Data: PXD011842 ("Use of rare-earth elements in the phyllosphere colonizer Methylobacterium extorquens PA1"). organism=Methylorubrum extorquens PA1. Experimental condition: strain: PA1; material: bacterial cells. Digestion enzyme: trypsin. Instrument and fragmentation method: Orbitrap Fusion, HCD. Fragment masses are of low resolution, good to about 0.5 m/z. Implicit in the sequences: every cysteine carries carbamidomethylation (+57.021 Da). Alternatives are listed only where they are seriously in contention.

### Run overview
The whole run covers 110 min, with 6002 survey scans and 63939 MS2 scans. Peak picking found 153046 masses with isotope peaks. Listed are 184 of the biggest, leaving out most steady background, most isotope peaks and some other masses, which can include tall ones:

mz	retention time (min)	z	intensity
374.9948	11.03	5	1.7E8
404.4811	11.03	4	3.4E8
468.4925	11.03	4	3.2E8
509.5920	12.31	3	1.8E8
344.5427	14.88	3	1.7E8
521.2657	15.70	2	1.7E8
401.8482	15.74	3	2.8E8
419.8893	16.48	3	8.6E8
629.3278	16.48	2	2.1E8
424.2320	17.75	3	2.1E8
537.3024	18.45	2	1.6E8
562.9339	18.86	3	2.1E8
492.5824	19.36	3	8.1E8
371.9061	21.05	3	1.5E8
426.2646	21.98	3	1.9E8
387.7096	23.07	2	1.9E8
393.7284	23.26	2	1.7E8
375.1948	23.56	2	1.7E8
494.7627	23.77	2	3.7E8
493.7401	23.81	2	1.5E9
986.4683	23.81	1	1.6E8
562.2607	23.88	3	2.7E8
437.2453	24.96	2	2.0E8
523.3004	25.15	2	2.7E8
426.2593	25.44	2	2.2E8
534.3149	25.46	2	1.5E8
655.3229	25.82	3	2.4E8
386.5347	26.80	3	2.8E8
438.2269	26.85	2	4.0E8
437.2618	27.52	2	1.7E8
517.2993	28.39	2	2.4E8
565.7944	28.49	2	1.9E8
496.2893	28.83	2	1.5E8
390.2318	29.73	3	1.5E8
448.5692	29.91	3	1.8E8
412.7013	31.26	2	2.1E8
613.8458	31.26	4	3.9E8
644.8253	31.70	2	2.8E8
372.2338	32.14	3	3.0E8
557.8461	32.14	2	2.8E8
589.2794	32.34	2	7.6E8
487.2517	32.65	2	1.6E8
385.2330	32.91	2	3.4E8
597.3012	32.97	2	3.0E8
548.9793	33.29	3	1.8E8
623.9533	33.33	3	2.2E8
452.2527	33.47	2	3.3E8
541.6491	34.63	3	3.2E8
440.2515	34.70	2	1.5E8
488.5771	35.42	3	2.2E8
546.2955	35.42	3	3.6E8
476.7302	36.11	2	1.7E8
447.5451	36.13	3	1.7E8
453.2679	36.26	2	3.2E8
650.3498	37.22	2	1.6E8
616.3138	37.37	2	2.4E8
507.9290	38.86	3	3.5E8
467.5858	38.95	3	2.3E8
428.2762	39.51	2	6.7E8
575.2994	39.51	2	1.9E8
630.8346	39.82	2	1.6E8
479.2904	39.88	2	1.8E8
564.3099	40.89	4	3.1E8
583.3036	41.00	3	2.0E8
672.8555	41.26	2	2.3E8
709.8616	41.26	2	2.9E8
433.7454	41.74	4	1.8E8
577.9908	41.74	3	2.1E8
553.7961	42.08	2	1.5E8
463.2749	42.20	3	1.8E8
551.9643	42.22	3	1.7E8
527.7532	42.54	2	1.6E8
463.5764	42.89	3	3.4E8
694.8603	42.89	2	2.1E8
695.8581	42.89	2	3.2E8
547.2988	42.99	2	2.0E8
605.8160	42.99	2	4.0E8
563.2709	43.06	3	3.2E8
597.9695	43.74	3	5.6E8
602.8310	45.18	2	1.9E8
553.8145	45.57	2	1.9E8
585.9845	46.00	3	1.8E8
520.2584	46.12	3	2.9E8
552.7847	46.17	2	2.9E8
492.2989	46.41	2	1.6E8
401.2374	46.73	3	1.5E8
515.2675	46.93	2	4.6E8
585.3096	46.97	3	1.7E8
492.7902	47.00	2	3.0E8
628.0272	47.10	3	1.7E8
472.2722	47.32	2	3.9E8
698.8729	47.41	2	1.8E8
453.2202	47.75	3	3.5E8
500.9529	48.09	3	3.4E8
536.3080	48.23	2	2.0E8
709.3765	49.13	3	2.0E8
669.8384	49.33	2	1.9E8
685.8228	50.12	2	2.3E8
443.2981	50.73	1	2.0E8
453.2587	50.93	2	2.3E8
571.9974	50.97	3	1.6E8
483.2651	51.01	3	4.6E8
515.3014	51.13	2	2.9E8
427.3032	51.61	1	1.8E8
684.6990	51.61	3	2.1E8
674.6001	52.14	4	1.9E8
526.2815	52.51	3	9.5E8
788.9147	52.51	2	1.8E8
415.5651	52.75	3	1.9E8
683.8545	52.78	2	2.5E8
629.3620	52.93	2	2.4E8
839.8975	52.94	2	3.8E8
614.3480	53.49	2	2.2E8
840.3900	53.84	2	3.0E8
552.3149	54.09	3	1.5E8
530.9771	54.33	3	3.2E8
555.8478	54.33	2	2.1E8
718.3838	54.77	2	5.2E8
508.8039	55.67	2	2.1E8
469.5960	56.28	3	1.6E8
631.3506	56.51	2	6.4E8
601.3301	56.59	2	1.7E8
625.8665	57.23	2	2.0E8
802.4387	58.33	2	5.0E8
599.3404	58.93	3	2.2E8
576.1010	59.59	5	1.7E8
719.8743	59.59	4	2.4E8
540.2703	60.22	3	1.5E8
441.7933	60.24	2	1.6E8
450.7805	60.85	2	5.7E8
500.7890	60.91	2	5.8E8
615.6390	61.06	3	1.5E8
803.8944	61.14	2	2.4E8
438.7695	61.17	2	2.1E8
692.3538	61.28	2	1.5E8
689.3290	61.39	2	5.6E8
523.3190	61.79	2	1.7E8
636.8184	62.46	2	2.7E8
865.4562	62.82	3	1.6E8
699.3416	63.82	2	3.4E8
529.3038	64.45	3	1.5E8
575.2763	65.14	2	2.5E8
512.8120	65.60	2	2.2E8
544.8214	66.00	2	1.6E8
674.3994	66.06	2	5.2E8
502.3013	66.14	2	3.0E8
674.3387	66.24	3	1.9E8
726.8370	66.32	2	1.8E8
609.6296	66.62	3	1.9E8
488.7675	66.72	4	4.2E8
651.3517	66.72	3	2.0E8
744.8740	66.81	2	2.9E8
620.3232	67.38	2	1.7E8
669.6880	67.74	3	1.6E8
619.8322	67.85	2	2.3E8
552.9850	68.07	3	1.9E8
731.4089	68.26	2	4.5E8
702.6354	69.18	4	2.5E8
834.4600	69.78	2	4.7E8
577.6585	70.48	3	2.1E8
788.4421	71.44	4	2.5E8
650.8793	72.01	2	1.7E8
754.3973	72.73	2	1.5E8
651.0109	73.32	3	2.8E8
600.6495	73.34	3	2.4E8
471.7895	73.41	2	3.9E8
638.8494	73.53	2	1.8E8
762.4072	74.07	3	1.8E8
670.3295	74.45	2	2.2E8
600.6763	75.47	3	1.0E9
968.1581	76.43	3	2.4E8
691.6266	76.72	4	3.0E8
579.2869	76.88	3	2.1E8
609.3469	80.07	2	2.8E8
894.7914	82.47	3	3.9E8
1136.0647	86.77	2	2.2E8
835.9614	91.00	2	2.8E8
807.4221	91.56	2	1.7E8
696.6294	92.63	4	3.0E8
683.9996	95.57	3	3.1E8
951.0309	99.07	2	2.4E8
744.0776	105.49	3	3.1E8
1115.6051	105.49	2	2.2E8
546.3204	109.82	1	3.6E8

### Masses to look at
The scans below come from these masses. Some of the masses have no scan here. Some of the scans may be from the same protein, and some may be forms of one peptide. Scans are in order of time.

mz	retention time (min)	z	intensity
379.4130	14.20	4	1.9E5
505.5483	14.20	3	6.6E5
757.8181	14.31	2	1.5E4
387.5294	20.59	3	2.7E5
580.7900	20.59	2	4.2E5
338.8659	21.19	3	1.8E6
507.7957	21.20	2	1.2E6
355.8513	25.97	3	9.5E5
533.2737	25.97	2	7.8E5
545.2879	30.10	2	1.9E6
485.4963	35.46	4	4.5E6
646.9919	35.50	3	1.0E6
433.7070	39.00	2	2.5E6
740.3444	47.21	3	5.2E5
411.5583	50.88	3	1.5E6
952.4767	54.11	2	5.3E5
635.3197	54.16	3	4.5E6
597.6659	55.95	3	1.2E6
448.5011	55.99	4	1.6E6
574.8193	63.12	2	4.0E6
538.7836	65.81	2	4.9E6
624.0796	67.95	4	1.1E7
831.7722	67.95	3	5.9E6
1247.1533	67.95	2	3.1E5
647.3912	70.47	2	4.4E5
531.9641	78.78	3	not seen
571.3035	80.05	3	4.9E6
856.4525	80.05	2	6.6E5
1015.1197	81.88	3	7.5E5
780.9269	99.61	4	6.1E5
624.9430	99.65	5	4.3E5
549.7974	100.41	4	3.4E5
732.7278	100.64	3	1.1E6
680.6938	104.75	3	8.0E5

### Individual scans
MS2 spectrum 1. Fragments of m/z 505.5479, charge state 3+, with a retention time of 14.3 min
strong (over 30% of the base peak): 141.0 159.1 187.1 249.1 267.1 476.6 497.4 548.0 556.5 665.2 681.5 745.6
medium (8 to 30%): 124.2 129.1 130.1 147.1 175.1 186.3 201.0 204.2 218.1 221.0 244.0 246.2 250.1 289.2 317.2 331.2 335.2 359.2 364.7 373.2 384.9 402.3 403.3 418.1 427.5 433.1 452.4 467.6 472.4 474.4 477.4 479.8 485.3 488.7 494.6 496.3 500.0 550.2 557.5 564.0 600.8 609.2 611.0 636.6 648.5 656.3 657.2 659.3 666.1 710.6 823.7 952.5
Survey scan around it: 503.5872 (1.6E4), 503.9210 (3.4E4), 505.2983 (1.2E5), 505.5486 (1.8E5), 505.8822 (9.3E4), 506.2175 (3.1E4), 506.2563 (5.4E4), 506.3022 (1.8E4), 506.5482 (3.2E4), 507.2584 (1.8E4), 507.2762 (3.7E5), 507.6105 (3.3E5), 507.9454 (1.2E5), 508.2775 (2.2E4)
Best hit: GEGCCGALTHHMGK (very high, 99%)
From: Glycolate oxidase iron-sulfur subunit (KEC54_17440, A0AAX3WA44, Methylorubrum extorquens)
What each peak is: 665.2 = y12 2+, 556.5 = y10 2+, 159.1 = a2, 476.6 = y9 2+, 187.1 = b2, 636.6 = y11 2+, 147.1 = y1, 335.2 = y3, 472.4 = y4, 244.0 = b3, 204.2 = y2, 609.2 = y5, 564.0 = b5, 317.2 = y3-H2O

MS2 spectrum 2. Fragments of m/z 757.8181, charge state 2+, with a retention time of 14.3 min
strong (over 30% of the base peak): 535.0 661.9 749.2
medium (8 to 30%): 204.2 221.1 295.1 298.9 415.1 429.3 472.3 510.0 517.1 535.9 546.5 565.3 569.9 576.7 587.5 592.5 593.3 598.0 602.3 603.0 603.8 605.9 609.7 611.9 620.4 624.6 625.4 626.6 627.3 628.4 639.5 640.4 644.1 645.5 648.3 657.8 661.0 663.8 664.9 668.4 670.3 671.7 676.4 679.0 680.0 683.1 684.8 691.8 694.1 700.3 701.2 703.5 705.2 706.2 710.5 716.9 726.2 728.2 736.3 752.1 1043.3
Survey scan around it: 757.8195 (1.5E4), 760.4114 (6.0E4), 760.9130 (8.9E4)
The same neutral mass as scan 1, in a different charge state and at about the same time. The peaks in common include scan 1's y2, y4 and y12 2+.
Best hit: GEGCCGALTHHMGK (high, 90%)
From: Glycolate oxidase iron-sulfur subunit (KEC54_17440, A0AAX3WA44, Methylorubrum extorquens)
What each peak is: 749.2 = precursor-H2O 2+, 603.0 = b6-H2O, 472.3 = y4, 664.9 = y12 2+, 1043.3 = b10, 204.2 = y2, 710.5 = y6

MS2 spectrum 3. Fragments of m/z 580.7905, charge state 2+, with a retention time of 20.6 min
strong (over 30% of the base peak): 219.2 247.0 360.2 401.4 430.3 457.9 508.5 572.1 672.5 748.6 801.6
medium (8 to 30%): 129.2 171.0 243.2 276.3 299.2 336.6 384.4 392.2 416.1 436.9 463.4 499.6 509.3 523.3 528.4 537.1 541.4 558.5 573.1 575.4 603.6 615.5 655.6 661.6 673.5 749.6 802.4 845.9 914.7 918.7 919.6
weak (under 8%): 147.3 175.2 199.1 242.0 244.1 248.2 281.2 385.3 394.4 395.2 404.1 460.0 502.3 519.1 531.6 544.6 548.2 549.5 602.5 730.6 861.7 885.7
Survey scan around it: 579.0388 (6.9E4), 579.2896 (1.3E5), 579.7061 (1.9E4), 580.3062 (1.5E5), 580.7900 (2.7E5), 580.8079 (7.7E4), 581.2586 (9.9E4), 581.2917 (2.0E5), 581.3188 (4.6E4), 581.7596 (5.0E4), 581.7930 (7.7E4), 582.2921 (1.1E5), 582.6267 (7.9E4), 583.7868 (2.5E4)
Best hit: DMLEGGKPASR (very high, 99%)
From: Glycolate oxidase iron-sulfur subunit (KEC54_17440, A0AAX3WA44, Methylorubrum extorquens)
What each peak is: 672.5 = y7, 247.0 = b2, 457.9 = y9 2+, 801.6 = y8, 219.2 = a2, 430.3 = y4, 360.2 = b3, 572.1 = precursor-H2O 2+, 401.4 = y8 2+, 914.7 = y9, 523.3 = y10 2+, 615.5 = y6, 802.4 = y8 iso1, 528.4 = b5-H2O, 541.4 = y5-NH3, 673.5 = y7 iso1, 558.5 = y5, 175.2 = y1

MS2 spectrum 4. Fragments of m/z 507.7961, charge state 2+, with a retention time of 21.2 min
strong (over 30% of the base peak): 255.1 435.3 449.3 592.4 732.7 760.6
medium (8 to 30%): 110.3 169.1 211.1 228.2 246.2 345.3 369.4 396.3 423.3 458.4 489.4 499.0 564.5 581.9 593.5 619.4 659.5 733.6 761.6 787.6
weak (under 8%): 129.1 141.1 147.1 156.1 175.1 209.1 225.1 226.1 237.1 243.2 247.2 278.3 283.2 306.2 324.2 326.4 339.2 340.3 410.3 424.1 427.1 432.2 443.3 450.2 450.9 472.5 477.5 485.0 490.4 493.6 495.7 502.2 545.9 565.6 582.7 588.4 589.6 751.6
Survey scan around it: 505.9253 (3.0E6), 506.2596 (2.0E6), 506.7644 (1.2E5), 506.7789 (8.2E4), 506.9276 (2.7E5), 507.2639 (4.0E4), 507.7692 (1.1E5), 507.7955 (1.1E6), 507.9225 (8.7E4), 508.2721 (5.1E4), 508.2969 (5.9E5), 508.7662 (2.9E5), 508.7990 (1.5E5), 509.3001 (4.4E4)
Best hit: ARPAPVPAHV (very high, 99%)
From: Glycolate oxidase iron-sulfur subunit (KEC54_17440, A0AAX3WA44, Methylorubrum extorquens)
What each peak is: 760.6 = b8, 255.1 = y2, 592.4 = b6, 449.3 = b9 2+, 423.3 = y4, 499.0 = precursor-H2O 2+, 761.6 = b8 iso1, 211.1 = b2-NH3, 110.3 = imm H, 228.2 = b2, 593.5 = b6 iso1, 787.6 = y8, 619.4 = y6, 396.3 = b4, 424.1 = y4 iso1, 326.4 = y3

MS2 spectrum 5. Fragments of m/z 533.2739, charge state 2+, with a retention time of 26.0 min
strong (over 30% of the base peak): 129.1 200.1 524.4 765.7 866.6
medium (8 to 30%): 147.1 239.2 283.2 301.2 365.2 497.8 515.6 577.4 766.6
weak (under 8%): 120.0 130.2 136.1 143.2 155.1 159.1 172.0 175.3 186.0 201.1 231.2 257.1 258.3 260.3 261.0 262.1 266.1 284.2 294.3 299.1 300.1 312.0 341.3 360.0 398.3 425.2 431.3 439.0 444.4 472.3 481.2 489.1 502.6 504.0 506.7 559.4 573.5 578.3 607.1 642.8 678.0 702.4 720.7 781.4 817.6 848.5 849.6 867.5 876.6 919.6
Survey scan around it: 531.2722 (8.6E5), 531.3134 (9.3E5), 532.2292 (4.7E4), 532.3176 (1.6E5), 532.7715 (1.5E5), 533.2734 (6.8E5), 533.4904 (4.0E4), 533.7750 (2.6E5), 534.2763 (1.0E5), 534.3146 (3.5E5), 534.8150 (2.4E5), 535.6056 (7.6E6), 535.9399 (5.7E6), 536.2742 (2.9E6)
Best hit: AKTGMPDAFK (very high, 99%)
From: Acetyl-coenzyme A carboxylase carboxyl transferase subunit beta (accD, A9VWE8, Methylorubrum extorquens)
What each peak is: 129.1 = y1-H2O, 866.6 = y8, 524.4 = precursor-H2O 2+, 200.1 = b2, 765.7 = y7, 577.4 = y5, 766.6 = y7 iso1, 147.1 = y1, 497.8 = y9 2+, 301.2 = b3, 283.2 = b3-H2O, 365.2 = y3, 294.3 = y2, 848.5 = y8-H2O, 867.5 = y8 iso1, 472.3 = b5-NH3, 341.3 = b4-NH3, 120.0 = imm F, 559.4 = y5-H2O, 578.3 = y5 iso1, 849.6 = y8-H2O iso1, 919.6 = b9

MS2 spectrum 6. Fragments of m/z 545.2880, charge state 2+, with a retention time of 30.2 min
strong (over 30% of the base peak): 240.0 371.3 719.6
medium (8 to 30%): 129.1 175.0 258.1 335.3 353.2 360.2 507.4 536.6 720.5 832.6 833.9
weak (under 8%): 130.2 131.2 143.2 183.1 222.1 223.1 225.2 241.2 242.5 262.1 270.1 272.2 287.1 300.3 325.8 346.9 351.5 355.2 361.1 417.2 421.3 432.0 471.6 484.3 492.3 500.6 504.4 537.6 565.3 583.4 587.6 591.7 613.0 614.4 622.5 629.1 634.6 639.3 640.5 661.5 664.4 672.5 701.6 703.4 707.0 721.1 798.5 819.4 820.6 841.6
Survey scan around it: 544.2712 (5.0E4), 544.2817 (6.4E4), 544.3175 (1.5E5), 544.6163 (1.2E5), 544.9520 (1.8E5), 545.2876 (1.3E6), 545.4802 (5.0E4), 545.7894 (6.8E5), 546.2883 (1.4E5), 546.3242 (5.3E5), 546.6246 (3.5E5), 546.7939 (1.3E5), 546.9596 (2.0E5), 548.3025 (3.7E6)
Best hit: EKLPDGFQR (very high, 99%)
From: Acetyl-coenzyme A carboxylase carboxyl transferase subunit beta (accD, A9VWE8, Methylorubrum extorquens)
What each peak is: 719.6 = y6, 371.3 = b3, 240.0 = b2-H2O, 832.6 = y7, 353.2 = b3-H2O, 507.4 = y4, 258.1 = b2, 175.0 = y1, 720.5 = y6 iso1, 360.2 = y6 2+, 536.6 = precursor-H2O 2+, 640.5 = b6, 583.4 = b5

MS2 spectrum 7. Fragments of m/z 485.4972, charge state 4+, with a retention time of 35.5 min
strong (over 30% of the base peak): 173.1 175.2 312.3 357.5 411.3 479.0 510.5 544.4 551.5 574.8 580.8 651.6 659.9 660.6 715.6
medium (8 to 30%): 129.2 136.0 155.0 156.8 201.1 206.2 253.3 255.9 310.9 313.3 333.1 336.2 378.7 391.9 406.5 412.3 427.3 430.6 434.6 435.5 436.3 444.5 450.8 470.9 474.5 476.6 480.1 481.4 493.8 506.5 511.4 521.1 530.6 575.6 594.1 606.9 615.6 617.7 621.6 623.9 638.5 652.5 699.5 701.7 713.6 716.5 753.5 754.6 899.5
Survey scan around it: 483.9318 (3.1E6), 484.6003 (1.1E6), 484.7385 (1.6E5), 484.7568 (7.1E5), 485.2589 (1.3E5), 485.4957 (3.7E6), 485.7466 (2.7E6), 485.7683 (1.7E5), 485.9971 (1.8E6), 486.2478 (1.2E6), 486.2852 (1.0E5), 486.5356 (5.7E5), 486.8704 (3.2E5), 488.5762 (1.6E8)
Best hit: AEYLREHGMVDQVVHR (very high, 99%)
From: Acetyl-coenzyme A carboxylase carboxyl transferase subunit beta (accD, A9VWE8, Methylorubrum extorquens)
What each peak is: 411.3 = y3, 651.6 = b11 2+, 715.6 = b12 2+, 312.3 = y2, 173.1 = a2, 479.0 = b8 2+, 175.2 = y1, 544.4 = b9 2+, 510.5 = y4, 594.1 = b10 2+, 201.1 = b2, 136.0 = imm Y, 412.3 = y3 iso1, 481.4 = precursor-H2O 4+, 753.5 = y6, 638.5 = y5, 156.8 = y2 2+, 255.9 = y4 2+, 511.4 = y4 iso1, 521.1 = y9 2+, 336.2 = a3, 899.5 = b7

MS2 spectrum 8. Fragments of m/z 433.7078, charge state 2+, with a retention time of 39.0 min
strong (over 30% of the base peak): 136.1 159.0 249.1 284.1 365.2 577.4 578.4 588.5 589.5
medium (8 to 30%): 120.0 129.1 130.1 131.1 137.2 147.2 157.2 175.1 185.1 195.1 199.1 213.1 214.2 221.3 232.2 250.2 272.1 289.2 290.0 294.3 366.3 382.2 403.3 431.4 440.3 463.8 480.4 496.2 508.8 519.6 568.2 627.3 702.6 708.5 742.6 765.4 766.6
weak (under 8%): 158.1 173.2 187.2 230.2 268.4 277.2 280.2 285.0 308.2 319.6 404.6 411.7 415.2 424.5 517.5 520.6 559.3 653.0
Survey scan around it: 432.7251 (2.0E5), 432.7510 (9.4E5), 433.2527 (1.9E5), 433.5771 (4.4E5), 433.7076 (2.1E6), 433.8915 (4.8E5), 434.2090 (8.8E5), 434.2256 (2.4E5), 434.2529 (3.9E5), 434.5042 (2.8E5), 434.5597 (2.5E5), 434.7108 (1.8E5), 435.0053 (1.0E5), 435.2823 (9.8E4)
Compared with scan 5, the neutral mass is about 199.13 Da lighter. Recurring here: scan 5's y1, y2, y3, y5 and y7.
Best hit: TGMPDAFK (very high, 99%)
From: Acetyl-coenzyme A carboxylase carboxyl transferase subunit beta (accD, A9VWE8, Methylorubrum extorquens)
What each peak is: 577.4 = y5, 578.4 = y5 iso1, 365.2 = y3, 159.0 = b2, 289.2 = y5 2+, 294.3 = y2, 120.0 = imm F, 147.2 = y1, 480.4 = y4, 272.1 = b3-H2O, 708.5 = y6, 765.4 = y7, 366.3 = y3 iso1, 277.2 = y2-NH3, 559.3 = y5-H2O

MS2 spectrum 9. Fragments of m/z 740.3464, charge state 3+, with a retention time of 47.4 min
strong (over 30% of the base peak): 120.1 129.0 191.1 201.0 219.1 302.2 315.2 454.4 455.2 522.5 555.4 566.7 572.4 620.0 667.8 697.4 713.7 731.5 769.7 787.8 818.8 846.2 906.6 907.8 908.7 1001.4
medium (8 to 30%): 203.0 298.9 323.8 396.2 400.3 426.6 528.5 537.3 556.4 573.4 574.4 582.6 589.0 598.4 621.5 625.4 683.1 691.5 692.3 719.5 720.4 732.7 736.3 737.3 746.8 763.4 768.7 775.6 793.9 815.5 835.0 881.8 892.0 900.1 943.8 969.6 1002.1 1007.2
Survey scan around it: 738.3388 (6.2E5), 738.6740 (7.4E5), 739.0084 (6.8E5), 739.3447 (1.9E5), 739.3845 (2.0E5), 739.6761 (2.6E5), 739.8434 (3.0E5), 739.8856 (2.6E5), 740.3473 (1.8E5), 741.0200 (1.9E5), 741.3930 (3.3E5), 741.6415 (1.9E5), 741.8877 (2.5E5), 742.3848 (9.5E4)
Best hit: unidentified

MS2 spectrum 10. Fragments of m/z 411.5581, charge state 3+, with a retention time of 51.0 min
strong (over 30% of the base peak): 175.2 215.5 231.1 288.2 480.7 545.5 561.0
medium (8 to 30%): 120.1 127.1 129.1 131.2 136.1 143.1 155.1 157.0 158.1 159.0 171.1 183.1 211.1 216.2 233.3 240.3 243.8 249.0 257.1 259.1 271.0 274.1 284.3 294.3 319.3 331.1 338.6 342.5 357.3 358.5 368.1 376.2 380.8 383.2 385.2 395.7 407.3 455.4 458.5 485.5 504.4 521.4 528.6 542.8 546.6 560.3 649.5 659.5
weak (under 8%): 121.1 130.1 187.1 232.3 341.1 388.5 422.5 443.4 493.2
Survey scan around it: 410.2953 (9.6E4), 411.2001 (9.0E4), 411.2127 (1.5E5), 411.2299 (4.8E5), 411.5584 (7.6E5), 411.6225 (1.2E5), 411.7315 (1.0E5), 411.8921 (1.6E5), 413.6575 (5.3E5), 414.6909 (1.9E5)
Best hit: LCGLLMDVRR (very high, 99%)
From: Acetyl-coenzyme A carboxylase carboxyl transferase subunit beta (accD, A9VWE8, Methylorubrum extorquens)
What each peak is: 480.7 = y8 2+, 175.2 = y1, 215.5 = y3 2+, 545.5 = y4, 560.3 = y9 2+, 331.1 = b3 or y2, 274.1 = b2, 546.6 = y4 iso1

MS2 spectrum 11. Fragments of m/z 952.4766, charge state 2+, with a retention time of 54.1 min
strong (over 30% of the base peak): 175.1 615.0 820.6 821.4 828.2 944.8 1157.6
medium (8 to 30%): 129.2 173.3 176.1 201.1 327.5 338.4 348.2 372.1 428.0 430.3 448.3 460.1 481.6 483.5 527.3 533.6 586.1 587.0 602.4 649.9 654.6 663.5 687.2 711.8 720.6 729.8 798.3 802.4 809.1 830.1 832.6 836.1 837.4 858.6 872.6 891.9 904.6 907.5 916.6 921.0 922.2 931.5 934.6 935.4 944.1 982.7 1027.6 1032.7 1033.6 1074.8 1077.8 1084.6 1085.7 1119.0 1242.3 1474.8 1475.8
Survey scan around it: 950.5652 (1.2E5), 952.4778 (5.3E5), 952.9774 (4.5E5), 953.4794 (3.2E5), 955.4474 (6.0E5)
Best hit: GCAQSVLRPDFNEAAIR (high, 90%)
From: Glycolate oxidase iron-sulfur subunit (KEC54_17440, A0AAX3WA44, Methylorubrum extorquens)
What each peak is: 820.6 = y7, 175.1 = y1, 872.6 = b8, 935.4 = y8, 430.3 = y4, 1084.6 = b10, 586.1 = b6-NH3 or y10-H2O 2+, 1032.7 = y9, 1474.8 = b13

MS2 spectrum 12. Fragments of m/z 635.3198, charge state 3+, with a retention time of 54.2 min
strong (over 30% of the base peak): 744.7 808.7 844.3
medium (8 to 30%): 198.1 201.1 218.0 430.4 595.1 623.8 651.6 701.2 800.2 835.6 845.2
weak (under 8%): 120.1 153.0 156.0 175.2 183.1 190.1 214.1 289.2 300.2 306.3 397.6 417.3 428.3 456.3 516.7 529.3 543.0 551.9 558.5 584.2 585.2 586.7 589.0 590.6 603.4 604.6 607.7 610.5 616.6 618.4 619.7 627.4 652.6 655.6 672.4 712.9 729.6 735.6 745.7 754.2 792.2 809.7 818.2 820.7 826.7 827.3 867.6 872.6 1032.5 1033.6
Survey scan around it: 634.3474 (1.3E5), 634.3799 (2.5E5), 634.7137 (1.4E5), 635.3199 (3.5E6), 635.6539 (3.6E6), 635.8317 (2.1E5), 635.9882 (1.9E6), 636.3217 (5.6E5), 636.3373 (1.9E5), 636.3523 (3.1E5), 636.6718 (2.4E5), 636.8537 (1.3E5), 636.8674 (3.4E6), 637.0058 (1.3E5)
The same neutral mass as scan 11, in a different charge state and at about the same time. The peaks in common include that scan's b8, y1, y4, y7 and y9.
Best hit: GCAQSVLRPDFNEAAIR (very high, 99%)
From: Glycolate oxidase iron-sulfur subunit (KEC54_17440, A0AAX3WA44, Methylorubrum extorquens)
What each peak is: 844.3 = y15 2+, 744.7 = y13 2+, 808.7 = y14 2+, 651.6 = y11 2+, 218.0 = b2, 701.2 = y12 2+, 800.2 = b15-H2O 2+ or y14-NH3 2+, 595.1 = y10 2+, 201.1 = b2-NH3, 430.4 = y4, 1032.5 = y9, 289.2 = b3, 190.1 = a2, 820.7 = y7, 1033.6 = y9 iso1, 603.4 = b6, 175.2 = y1, 417.3 = b4, 872.6 = b8, 543.0 = b10 2+, 120.1 = imm F

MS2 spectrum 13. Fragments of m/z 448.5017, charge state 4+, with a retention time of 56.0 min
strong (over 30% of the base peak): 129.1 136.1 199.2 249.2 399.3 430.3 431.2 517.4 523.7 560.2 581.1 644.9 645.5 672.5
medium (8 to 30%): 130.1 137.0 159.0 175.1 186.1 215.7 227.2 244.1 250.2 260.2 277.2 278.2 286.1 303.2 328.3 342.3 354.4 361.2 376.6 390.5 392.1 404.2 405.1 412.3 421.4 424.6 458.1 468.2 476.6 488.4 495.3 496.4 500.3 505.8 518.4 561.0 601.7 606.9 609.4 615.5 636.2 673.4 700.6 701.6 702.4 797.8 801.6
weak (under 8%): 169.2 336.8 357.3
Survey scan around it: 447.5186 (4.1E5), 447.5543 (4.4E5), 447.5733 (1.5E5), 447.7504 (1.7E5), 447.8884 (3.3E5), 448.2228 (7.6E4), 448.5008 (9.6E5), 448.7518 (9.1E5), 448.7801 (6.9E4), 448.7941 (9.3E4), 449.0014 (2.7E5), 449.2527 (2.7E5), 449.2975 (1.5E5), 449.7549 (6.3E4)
Relative to scan 3, this peptide measures about 630.41 Da heavier. The peaks in common include scan 3's y1, y4, y6, y7, y9 2+ and y10 2+.
Best hit: IYLIKDMLEGGKPASR (very high, 99%)
From: Glycolate oxidase iron-sulfur subunit (KEC54_17440, A0AAX3WA44, Methylorubrum extorquens)
What each peak is: 430.3 = y4, 136.1 = imm Y, 249.2 = a2, 581.1 = y11 2+, 644.9 = y12 2+, 431.2 = y4 iso1, 672.5 = y7, 560.2 = b9 2+ or y15 3+, 523.7 = y10 2+, 175.1 = y1, 701.6 = y13 2+, 277.2 = b2, 673.4 = y7 iso1, 412.3 = y4-H2O, 615.5 = y6, 458.1 = y9 2+, 336.8 = y7 2+

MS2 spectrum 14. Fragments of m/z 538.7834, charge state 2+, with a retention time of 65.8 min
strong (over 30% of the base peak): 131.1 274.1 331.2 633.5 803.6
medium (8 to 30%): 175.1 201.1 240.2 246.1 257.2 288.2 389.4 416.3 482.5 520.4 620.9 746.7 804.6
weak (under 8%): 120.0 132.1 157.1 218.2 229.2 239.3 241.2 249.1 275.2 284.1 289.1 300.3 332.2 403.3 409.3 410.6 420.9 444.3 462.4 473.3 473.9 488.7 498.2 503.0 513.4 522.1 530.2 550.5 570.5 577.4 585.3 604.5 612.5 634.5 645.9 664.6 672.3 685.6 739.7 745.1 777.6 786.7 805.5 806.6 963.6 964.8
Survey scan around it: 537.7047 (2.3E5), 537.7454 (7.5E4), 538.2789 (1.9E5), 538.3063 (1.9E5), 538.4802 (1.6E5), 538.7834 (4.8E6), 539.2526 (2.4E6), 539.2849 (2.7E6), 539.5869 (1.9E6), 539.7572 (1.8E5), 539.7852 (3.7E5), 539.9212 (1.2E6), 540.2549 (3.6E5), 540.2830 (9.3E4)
Compared with scan 10, the neutral mass is about 156.10 Da lighter. The peaks in common include scan 10's y1. Shifted by that mass, divided by the ion's charge: scan 10's y4 to 389.4 (y3 here), y9 2+ to 482.5 (y8 2+ here).
Best hit: LCGLLMDVR (very high, 99%)
From: Acetyl-coenzyme A carboxylase carboxyl transferase subunit beta (accD, A9VWE8, Methylorubrum extorquens)
What each peak is: 274.1 = b2 or y2, 803.6 = y7, 633.5 = y5, 331.2 = b3, 257.2 = y2-NH3 or b2-NH3, 482.5 = y8 2+, 520.4 = y4, 746.7 = y6, 389.4 = y3, 175.1 = y1, 246.1 = a2, 804.6 = y7 iso1, 416.3 = a4, 963.6 = y8, 444.3 = b4, 634.5 = y5 iso1

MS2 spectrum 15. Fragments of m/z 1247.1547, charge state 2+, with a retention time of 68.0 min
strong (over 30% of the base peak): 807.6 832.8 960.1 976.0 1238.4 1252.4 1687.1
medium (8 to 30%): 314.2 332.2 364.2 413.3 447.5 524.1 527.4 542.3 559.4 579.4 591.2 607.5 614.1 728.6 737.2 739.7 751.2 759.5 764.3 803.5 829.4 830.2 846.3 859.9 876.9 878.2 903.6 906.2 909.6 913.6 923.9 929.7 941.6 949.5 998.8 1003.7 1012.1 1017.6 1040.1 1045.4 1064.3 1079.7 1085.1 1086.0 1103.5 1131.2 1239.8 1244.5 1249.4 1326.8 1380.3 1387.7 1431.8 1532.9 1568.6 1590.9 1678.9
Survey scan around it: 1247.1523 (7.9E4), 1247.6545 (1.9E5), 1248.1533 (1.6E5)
Best hit: HADIGISLPGTGESPSAPVFIDGKK (high, 90%)
From: 4-hydroxy-3-methylbut-2-en-1-yl diphosphate synthase (flavodoxin) (ispG, A0A2N9AUL0, Methylorubrum extorquens)
What each peak is: 1238.4 = precursor-H2O 2+, 807.6 = b8, 1687.1 = y17, 579.4 = a6, 607.5 = b6, 1086.0 = y22 2+, 1532.9 = y15, 332.2 = y3, 447.5 = y4, 903.6 = y8, 1590.9 = b17, 1431.8 = y14, 314.2 = y3-H2O

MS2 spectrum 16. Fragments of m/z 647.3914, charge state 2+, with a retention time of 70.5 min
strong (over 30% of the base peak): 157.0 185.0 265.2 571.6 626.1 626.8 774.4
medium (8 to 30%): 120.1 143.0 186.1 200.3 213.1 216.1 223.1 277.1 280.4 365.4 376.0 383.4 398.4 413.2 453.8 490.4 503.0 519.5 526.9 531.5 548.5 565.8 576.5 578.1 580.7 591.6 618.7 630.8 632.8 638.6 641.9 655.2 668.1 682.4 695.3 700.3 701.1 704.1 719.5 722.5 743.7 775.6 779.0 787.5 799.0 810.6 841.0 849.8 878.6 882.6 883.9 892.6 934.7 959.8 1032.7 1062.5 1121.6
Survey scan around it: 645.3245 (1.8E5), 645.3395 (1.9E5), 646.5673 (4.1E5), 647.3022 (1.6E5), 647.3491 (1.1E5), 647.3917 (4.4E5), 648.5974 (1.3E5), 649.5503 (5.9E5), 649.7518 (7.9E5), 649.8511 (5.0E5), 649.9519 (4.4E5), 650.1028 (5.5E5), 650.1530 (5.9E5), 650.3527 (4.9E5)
Best hit: unassigned

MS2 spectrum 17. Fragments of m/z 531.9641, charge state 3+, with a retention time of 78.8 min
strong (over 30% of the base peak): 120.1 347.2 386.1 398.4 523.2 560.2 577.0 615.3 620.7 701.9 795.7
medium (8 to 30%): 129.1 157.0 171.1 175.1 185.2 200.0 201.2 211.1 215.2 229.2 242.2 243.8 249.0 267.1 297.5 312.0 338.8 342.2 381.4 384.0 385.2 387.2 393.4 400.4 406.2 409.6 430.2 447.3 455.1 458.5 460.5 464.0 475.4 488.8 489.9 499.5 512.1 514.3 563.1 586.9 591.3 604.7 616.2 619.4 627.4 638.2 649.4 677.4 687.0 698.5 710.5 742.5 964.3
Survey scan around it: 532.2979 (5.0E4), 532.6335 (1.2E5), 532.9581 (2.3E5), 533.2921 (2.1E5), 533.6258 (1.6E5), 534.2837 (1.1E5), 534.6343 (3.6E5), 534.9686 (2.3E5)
Best hit: LAAMLDLAPAQLPNR (very high, 99%)
From: Glycolate oxidase iron-sulfur subunit (KEC54_17440, A0AAX3WA44, Methylorubrum extorquens)
What each peak is: 398.4 = y7 2+, 795.7 = y7, 386.1 = y3, 615.3 = b6, 627.4 = y5, 157.0 = a2 or y1-H2O, 175.1 = y1, 185.2 = b2, 400.4 = b8 2+, 698.5 = y6, 604.7 = y11 2+ or b12 2+, 710.5 = b14 2+ or b7-H2O, 616.2 = b6 iso1

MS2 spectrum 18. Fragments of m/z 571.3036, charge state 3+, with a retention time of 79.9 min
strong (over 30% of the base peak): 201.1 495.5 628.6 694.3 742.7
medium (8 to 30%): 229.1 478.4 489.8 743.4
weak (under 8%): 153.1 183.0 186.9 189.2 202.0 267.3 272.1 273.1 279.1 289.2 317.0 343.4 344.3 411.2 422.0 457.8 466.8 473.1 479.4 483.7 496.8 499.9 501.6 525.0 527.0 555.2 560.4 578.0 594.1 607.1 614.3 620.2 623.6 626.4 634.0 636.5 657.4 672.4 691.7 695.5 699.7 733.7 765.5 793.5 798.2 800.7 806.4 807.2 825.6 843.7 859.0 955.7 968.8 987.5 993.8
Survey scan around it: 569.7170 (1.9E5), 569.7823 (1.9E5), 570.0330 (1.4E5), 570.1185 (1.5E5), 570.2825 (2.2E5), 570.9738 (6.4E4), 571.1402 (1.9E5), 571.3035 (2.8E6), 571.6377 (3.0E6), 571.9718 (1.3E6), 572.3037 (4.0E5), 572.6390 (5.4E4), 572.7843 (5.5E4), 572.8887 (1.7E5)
Best hit: VEPMNWISEVVRPR (very high, 99%)
From: Acetyl-coenzyme A carboxylase carboxyl transferase subunit beta (accD, A9VWE8, Methylorubrum extorquens)
What each peak is: 742.7 = y12 2+, 495.5 = y12 3+, 628.6 = y10 2+, 201.1 = a2, 694.3 = y11 2+, 229.1 = b2, 478.4 = y8 2+, 422.0 = y7 2+, 272.1 = y2, 411.2 = y3-NH3

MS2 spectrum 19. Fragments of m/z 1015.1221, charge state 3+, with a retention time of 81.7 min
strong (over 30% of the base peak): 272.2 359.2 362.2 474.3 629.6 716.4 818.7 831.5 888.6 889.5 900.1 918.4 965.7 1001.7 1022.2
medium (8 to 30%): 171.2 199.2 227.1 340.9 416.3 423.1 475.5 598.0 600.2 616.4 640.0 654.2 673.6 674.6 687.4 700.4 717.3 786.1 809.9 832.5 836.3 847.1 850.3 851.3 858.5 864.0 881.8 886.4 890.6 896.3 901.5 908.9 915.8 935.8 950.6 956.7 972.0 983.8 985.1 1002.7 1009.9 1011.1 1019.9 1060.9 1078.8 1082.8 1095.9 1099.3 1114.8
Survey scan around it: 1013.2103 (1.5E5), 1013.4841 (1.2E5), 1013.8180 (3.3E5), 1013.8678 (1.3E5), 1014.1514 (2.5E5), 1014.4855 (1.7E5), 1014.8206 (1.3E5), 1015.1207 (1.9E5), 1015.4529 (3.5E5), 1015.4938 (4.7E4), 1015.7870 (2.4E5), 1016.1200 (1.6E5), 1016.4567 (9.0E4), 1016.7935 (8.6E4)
Best hit: TCVHCGFCTATCPTYLLLGDELDSPR (high, 90%)
From: Glycolate oxidase iron-sulfur subunit (KEC54_17440, A0AAX3WA44, Methylorubrum extorquens)
What each peak is: 888.6 = y8, 889.5 = y8 iso1, 359.2 = y3, 272.2 = y2, 716.4 = y6, 1022.2 = b17 2+, 474.3 = y4, 900.1 = b15-H2O 2+, 965.7 = b16 2+, 831.5 = y7, 1001.7 = y9, 1114.8 = y10, 1078.8 = b18 2+, 416.3 = y7 2+, 956.7 = b16-H2O 2+, 908.9 = b15 2+, 598.0 = b10 2+, 832.5 = y7 iso1, 1002.7 = y9 iso1, 717.3 = y6 iso1

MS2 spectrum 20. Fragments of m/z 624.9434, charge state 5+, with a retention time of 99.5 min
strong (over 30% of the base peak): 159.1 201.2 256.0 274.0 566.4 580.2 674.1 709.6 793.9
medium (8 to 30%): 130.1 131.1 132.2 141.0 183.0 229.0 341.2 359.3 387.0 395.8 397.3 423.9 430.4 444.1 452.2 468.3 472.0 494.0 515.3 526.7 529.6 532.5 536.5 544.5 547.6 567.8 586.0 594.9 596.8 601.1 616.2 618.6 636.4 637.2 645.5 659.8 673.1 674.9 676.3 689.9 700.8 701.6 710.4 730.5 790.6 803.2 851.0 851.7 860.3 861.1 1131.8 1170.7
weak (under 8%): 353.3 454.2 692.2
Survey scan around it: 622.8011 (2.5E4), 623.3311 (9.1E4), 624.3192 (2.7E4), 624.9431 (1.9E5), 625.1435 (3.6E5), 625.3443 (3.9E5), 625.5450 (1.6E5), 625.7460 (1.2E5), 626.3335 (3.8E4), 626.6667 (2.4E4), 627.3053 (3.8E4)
Best hit: GTDIPILHTVELLDWATGGPRPEALAHLK (very high, 99%)
From: Glycolate oxidase iron-sulfur subunit (KEC54_17440, A0AAX3WA44, Methylorubrum extorquens)
What each peak is: 674.1 = y13 2+, 709.6 = y14 2+, 256.0 = b3-H2O, 566.4 = y10 2+, 274.0 = b3, 130.1 = y1-NH3, 860.3 = y16 2+, 359.3 = a4, 645.5 = b12 2+, 397.3 = y3, 141.0 = b2-H2O, 1131.8 = y10, 594.9 = y11 2+, 1170.7 = b22 2+ or y11-H2O, 387.0 = b4, 468.3 = y4, 692.2 = y19 3+

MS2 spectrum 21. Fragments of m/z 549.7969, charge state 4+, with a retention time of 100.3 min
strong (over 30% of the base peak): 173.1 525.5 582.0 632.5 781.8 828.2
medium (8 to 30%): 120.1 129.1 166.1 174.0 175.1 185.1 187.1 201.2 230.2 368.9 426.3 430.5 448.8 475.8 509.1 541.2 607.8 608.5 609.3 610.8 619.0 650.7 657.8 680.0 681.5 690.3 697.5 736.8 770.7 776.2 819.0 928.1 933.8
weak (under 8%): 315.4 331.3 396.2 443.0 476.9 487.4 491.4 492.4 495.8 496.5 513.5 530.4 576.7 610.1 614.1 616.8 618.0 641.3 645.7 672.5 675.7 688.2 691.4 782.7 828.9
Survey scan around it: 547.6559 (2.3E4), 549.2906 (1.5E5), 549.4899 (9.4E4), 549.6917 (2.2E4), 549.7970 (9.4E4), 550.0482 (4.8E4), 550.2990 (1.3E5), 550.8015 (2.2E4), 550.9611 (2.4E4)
Best hit: GATLAKDFETIVVDYIERR (very high, 99%)
From: 4-hydroxy-3-methylbut-2-en-1-yl diphosphate synthase (flavodoxin) (ispG, A0A2N9AUL0, Methylorubrum extorquens)
What each peak is: 525.5 = y8 2+ or b6-NH3, 828.2 = y13 2+, 632.5 = y10 2+, 582.0 = y9 2+, 368.9 = y5 2+, 770.7 = y12 2+, 475.8 = y7 2+, 690.3 = y17 3+, 129.1 = b2, 619.0 = y15 3+, 166.1 = y2 2+, 175.1 = y1, 230.2 = b3, 933.8 = b17 2+, 426.3 = y6 2+, 120.1 = imm F, 396.2 = b5-H2O, 331.3 = y2

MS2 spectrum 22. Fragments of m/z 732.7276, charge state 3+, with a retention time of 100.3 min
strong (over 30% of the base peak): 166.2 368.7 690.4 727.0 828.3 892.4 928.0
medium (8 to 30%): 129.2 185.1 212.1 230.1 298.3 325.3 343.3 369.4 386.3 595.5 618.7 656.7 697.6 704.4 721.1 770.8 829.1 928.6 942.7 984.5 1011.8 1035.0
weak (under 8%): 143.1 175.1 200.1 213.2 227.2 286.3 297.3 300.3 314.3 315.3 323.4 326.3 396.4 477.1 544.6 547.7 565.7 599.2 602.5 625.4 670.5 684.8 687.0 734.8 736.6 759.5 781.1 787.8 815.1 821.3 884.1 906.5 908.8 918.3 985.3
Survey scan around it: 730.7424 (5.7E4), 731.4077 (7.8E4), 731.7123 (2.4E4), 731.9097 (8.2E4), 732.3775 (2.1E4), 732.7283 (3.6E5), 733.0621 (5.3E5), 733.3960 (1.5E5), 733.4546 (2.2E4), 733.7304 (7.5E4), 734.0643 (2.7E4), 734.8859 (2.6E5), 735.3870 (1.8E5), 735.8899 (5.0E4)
Same neutral mass as scan 21, at another charge and at about the same time. Shared peaks include scan 21's b3, y1, y2 2+, y5 2+, y12 2+, y13 2+, y15 3+ and y17 3+.
Best hit: GATLAKDFETIVVDYIERR (very high, 99%)
From: 4-hydroxy-3-methylbut-2-en-1-yl diphosphate synthase (flavodoxin) (ispG, A0A2N9AUL0, Methylorubrum extorquens)
What each peak is: 892.4 = y14 2+, 928.0 = y15 2+, 727.0 = precursor-H2O 3+, 828.3 = y13 2+, 368.7 = y5 2+, 690.4 = y17 3+, 166.2 = y2 2+, 230.1 = b3, 770.8 = y12 2+, 984.5 = y16 2+, 1011.8 = b18 2+, 129.2 = b2, 212.1 = b3-H2O, 656.7 = y16 3+, 386.3 = a5, 1035.0 = y17 2+, 325.3 = b4-H2O, 343.3 = b4, 618.7 = y15 3+, 175.1 = y1, 396.4 = b5-H2O, 314.3 = y2-NH3, 736.6 = y5

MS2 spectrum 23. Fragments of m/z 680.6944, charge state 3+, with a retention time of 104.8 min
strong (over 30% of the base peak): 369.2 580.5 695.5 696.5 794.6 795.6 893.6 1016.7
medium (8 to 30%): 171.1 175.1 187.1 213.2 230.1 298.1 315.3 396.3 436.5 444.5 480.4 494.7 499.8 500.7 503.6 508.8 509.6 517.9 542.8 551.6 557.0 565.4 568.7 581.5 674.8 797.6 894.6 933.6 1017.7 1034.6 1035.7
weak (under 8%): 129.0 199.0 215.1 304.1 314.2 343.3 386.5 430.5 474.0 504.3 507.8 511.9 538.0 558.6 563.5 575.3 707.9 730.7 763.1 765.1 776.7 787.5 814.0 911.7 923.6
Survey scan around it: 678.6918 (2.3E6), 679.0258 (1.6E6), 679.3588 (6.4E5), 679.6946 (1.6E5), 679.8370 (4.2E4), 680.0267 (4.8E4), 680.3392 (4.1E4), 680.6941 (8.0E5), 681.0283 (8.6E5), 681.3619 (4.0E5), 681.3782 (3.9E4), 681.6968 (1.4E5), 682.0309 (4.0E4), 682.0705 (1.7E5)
Compared with scan 22, this peptide measures about 156.10 Da lighter. Recurring here: that scan's b3 and b4. Shifted by that mass, divided by the ion's charge: scan 22's y5 to 580.5 (y4 here), y14 2+ to 814.0 (y13 2+ here).
Best hit: GATLAKDFETIVVDYIER (very high, 99%)
From: 4-hydroxy-3-methylbut-2-en-1-yl diphosphate synthase (flavodoxin) (ispG, A0A2N9AUL0, Methylorubrum extorquens)
What each peak is: 695.5 = y5, 794.6 = y6, 893.6 = y7, 580.5 = y4, 696.5 = y5 iso1, 795.6 = y6 iso1, 1016.7 = b10-H2O, 517.9 = b10 2+, 1034.6 = b10, 581.5 = y4 iso1, 396.3 = b5-H2O, 894.6 = y7 iso1, 674.8 = precursor-H2O 3+, 1017.7 = b10-H2O iso1, 230.1 = b3, 933.6 = b9 or b17 2+, 787.5 = b8-NH3, 343.3 = b4, 563.5 = y4-NH3, 814.0 = y13 2+

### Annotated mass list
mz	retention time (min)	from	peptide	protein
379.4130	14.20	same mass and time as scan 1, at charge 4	GEGCCGALTHHMGK	Glycolate oxidase iron-sulfur subunit (A0AAX3WA44)
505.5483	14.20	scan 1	GEGCCGALTHHMGK	Glycolate oxidase iron-sulfur subunit (A0AAX3WA44)
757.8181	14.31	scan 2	GEGCCGALTHHMGK	Glycolate oxidase iron-sulfur subunit (A0AAX3WA44)
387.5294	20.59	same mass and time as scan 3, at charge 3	DMLEGGKPASR	Glycolate oxidase iron-sulfur subunit (A0AAX3WA44)
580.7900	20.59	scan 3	DMLEGGKPASR	Glycolate oxidase iron-sulfur subunit (A0AAX3WA44)
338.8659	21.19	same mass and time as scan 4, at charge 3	ARPAPVPAHV	Glycolate oxidase iron-sulfur subunit (A0AAX3WA44)
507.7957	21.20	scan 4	ARPAPVPAHV	Glycolate oxidase iron-sulfur subunit (A0AAX3WA44)
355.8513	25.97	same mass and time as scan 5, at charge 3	AKTGMPDAFK	accD
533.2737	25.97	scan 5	AKTGMPDAFK	accD
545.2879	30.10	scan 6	EKLPDGFQR	accD
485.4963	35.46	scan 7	AEYLREHGMVDQVVHR	accD
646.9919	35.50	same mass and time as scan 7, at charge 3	AEYLREHGMVDQVVHR	accD
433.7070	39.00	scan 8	TGMPDAFK	accD
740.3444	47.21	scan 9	no label	-
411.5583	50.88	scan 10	LCGLLMDVRR	accD
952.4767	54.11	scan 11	GCAQSVLRPDFNEAAIR	Glycolate oxidase iron-sulfur subunit (A0AAX3WA44)
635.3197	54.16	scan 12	GCAQSVLRPDFNEAAIR	Glycolate oxidase iron-sulfur subunit (A0AAX3WA44)
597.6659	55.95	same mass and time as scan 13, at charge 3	IYLIKDMLEGGKPASR	Glycolate oxidase iron-sulfur subunit (A0AAX3WA44)
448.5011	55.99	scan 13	IYLIKDMLEGGKPASR	Glycolate oxidase iron-sulfur subunit (A0AAX3WA44)
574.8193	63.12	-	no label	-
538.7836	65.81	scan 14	LCGLLMDVR	accD
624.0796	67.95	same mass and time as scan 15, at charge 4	HADIGISLPGTGESPSAPVFIDGKK	ispG
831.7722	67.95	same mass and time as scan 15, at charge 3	HADIGISLPGTGESPSAPVFIDGKK	ispG
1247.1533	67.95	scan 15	HADIGISLPGTGESPSAPVFIDGKK	ispG
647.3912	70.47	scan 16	no label	-
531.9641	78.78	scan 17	LAAMLDLAPAQLPNR	Glycolate oxidase iron-sulfur subunit (A0AAX3WA44)
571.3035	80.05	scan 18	VEPMNWISEVVRPR	accD
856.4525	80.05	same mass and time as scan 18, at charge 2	VEPMNWISEVVRPR	accD
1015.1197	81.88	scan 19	TCVHCGFCTATCPTYLLLGDELDSPR	Glycolate oxidase iron-sulfur subunit (A0AAX3WA44)
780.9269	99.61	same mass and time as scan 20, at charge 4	GTDIPILHTVELLDWATGGPRPEALAHLK	Glycolate oxidase iron-sulfur subunit (A0AAX3WA44)
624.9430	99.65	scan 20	GTDIPILHTVELLDWATGGPRPEALAHLK	Glycolate oxidase iron-sulfur subunit (A0AAX3WA44)
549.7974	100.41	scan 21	GATLAKDFETIVVDYIERR	ispG
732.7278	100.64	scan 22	GATLAKDFETIVVDYIERR	ispG
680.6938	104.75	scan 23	GATLAKDFETIVVDYIER	ispG

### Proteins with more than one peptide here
- Scans 1, 2, 3, 4, 11, 12, 13, 17, 19 and 20: 8 peptides of Glycolate oxidase iron-sulfur subunit (KEC54_17440, A0AAX3WA44, Methylorubrum extorquens). These scans cover residues 24-49, 52-67, 157-171, 213-229, 243-256 and 427-465 of its 465 residues.
- Scans 5, 6, 7, 8, 10, 14 and 18: 7 peptides of Acetyl-coenzyme A carboxylase carboxyl transferase subunit beta (accD, A9VWE8, Methylorubrum extorquens). These scans cover residues 2-15, 105-114, 244-268 and 278-287 of its 307 residues.
- Scans 15, 21, 22 and 23: 3 peptides of 4-hydroxy-3-methylbut-2-en-1-yl diphosphate synthase (flavodoxin) (ispG, A0A2N9AUL0, Methylorubrum extorquens). These scans cover residues 384-408 and 414-432 of its 442 residues.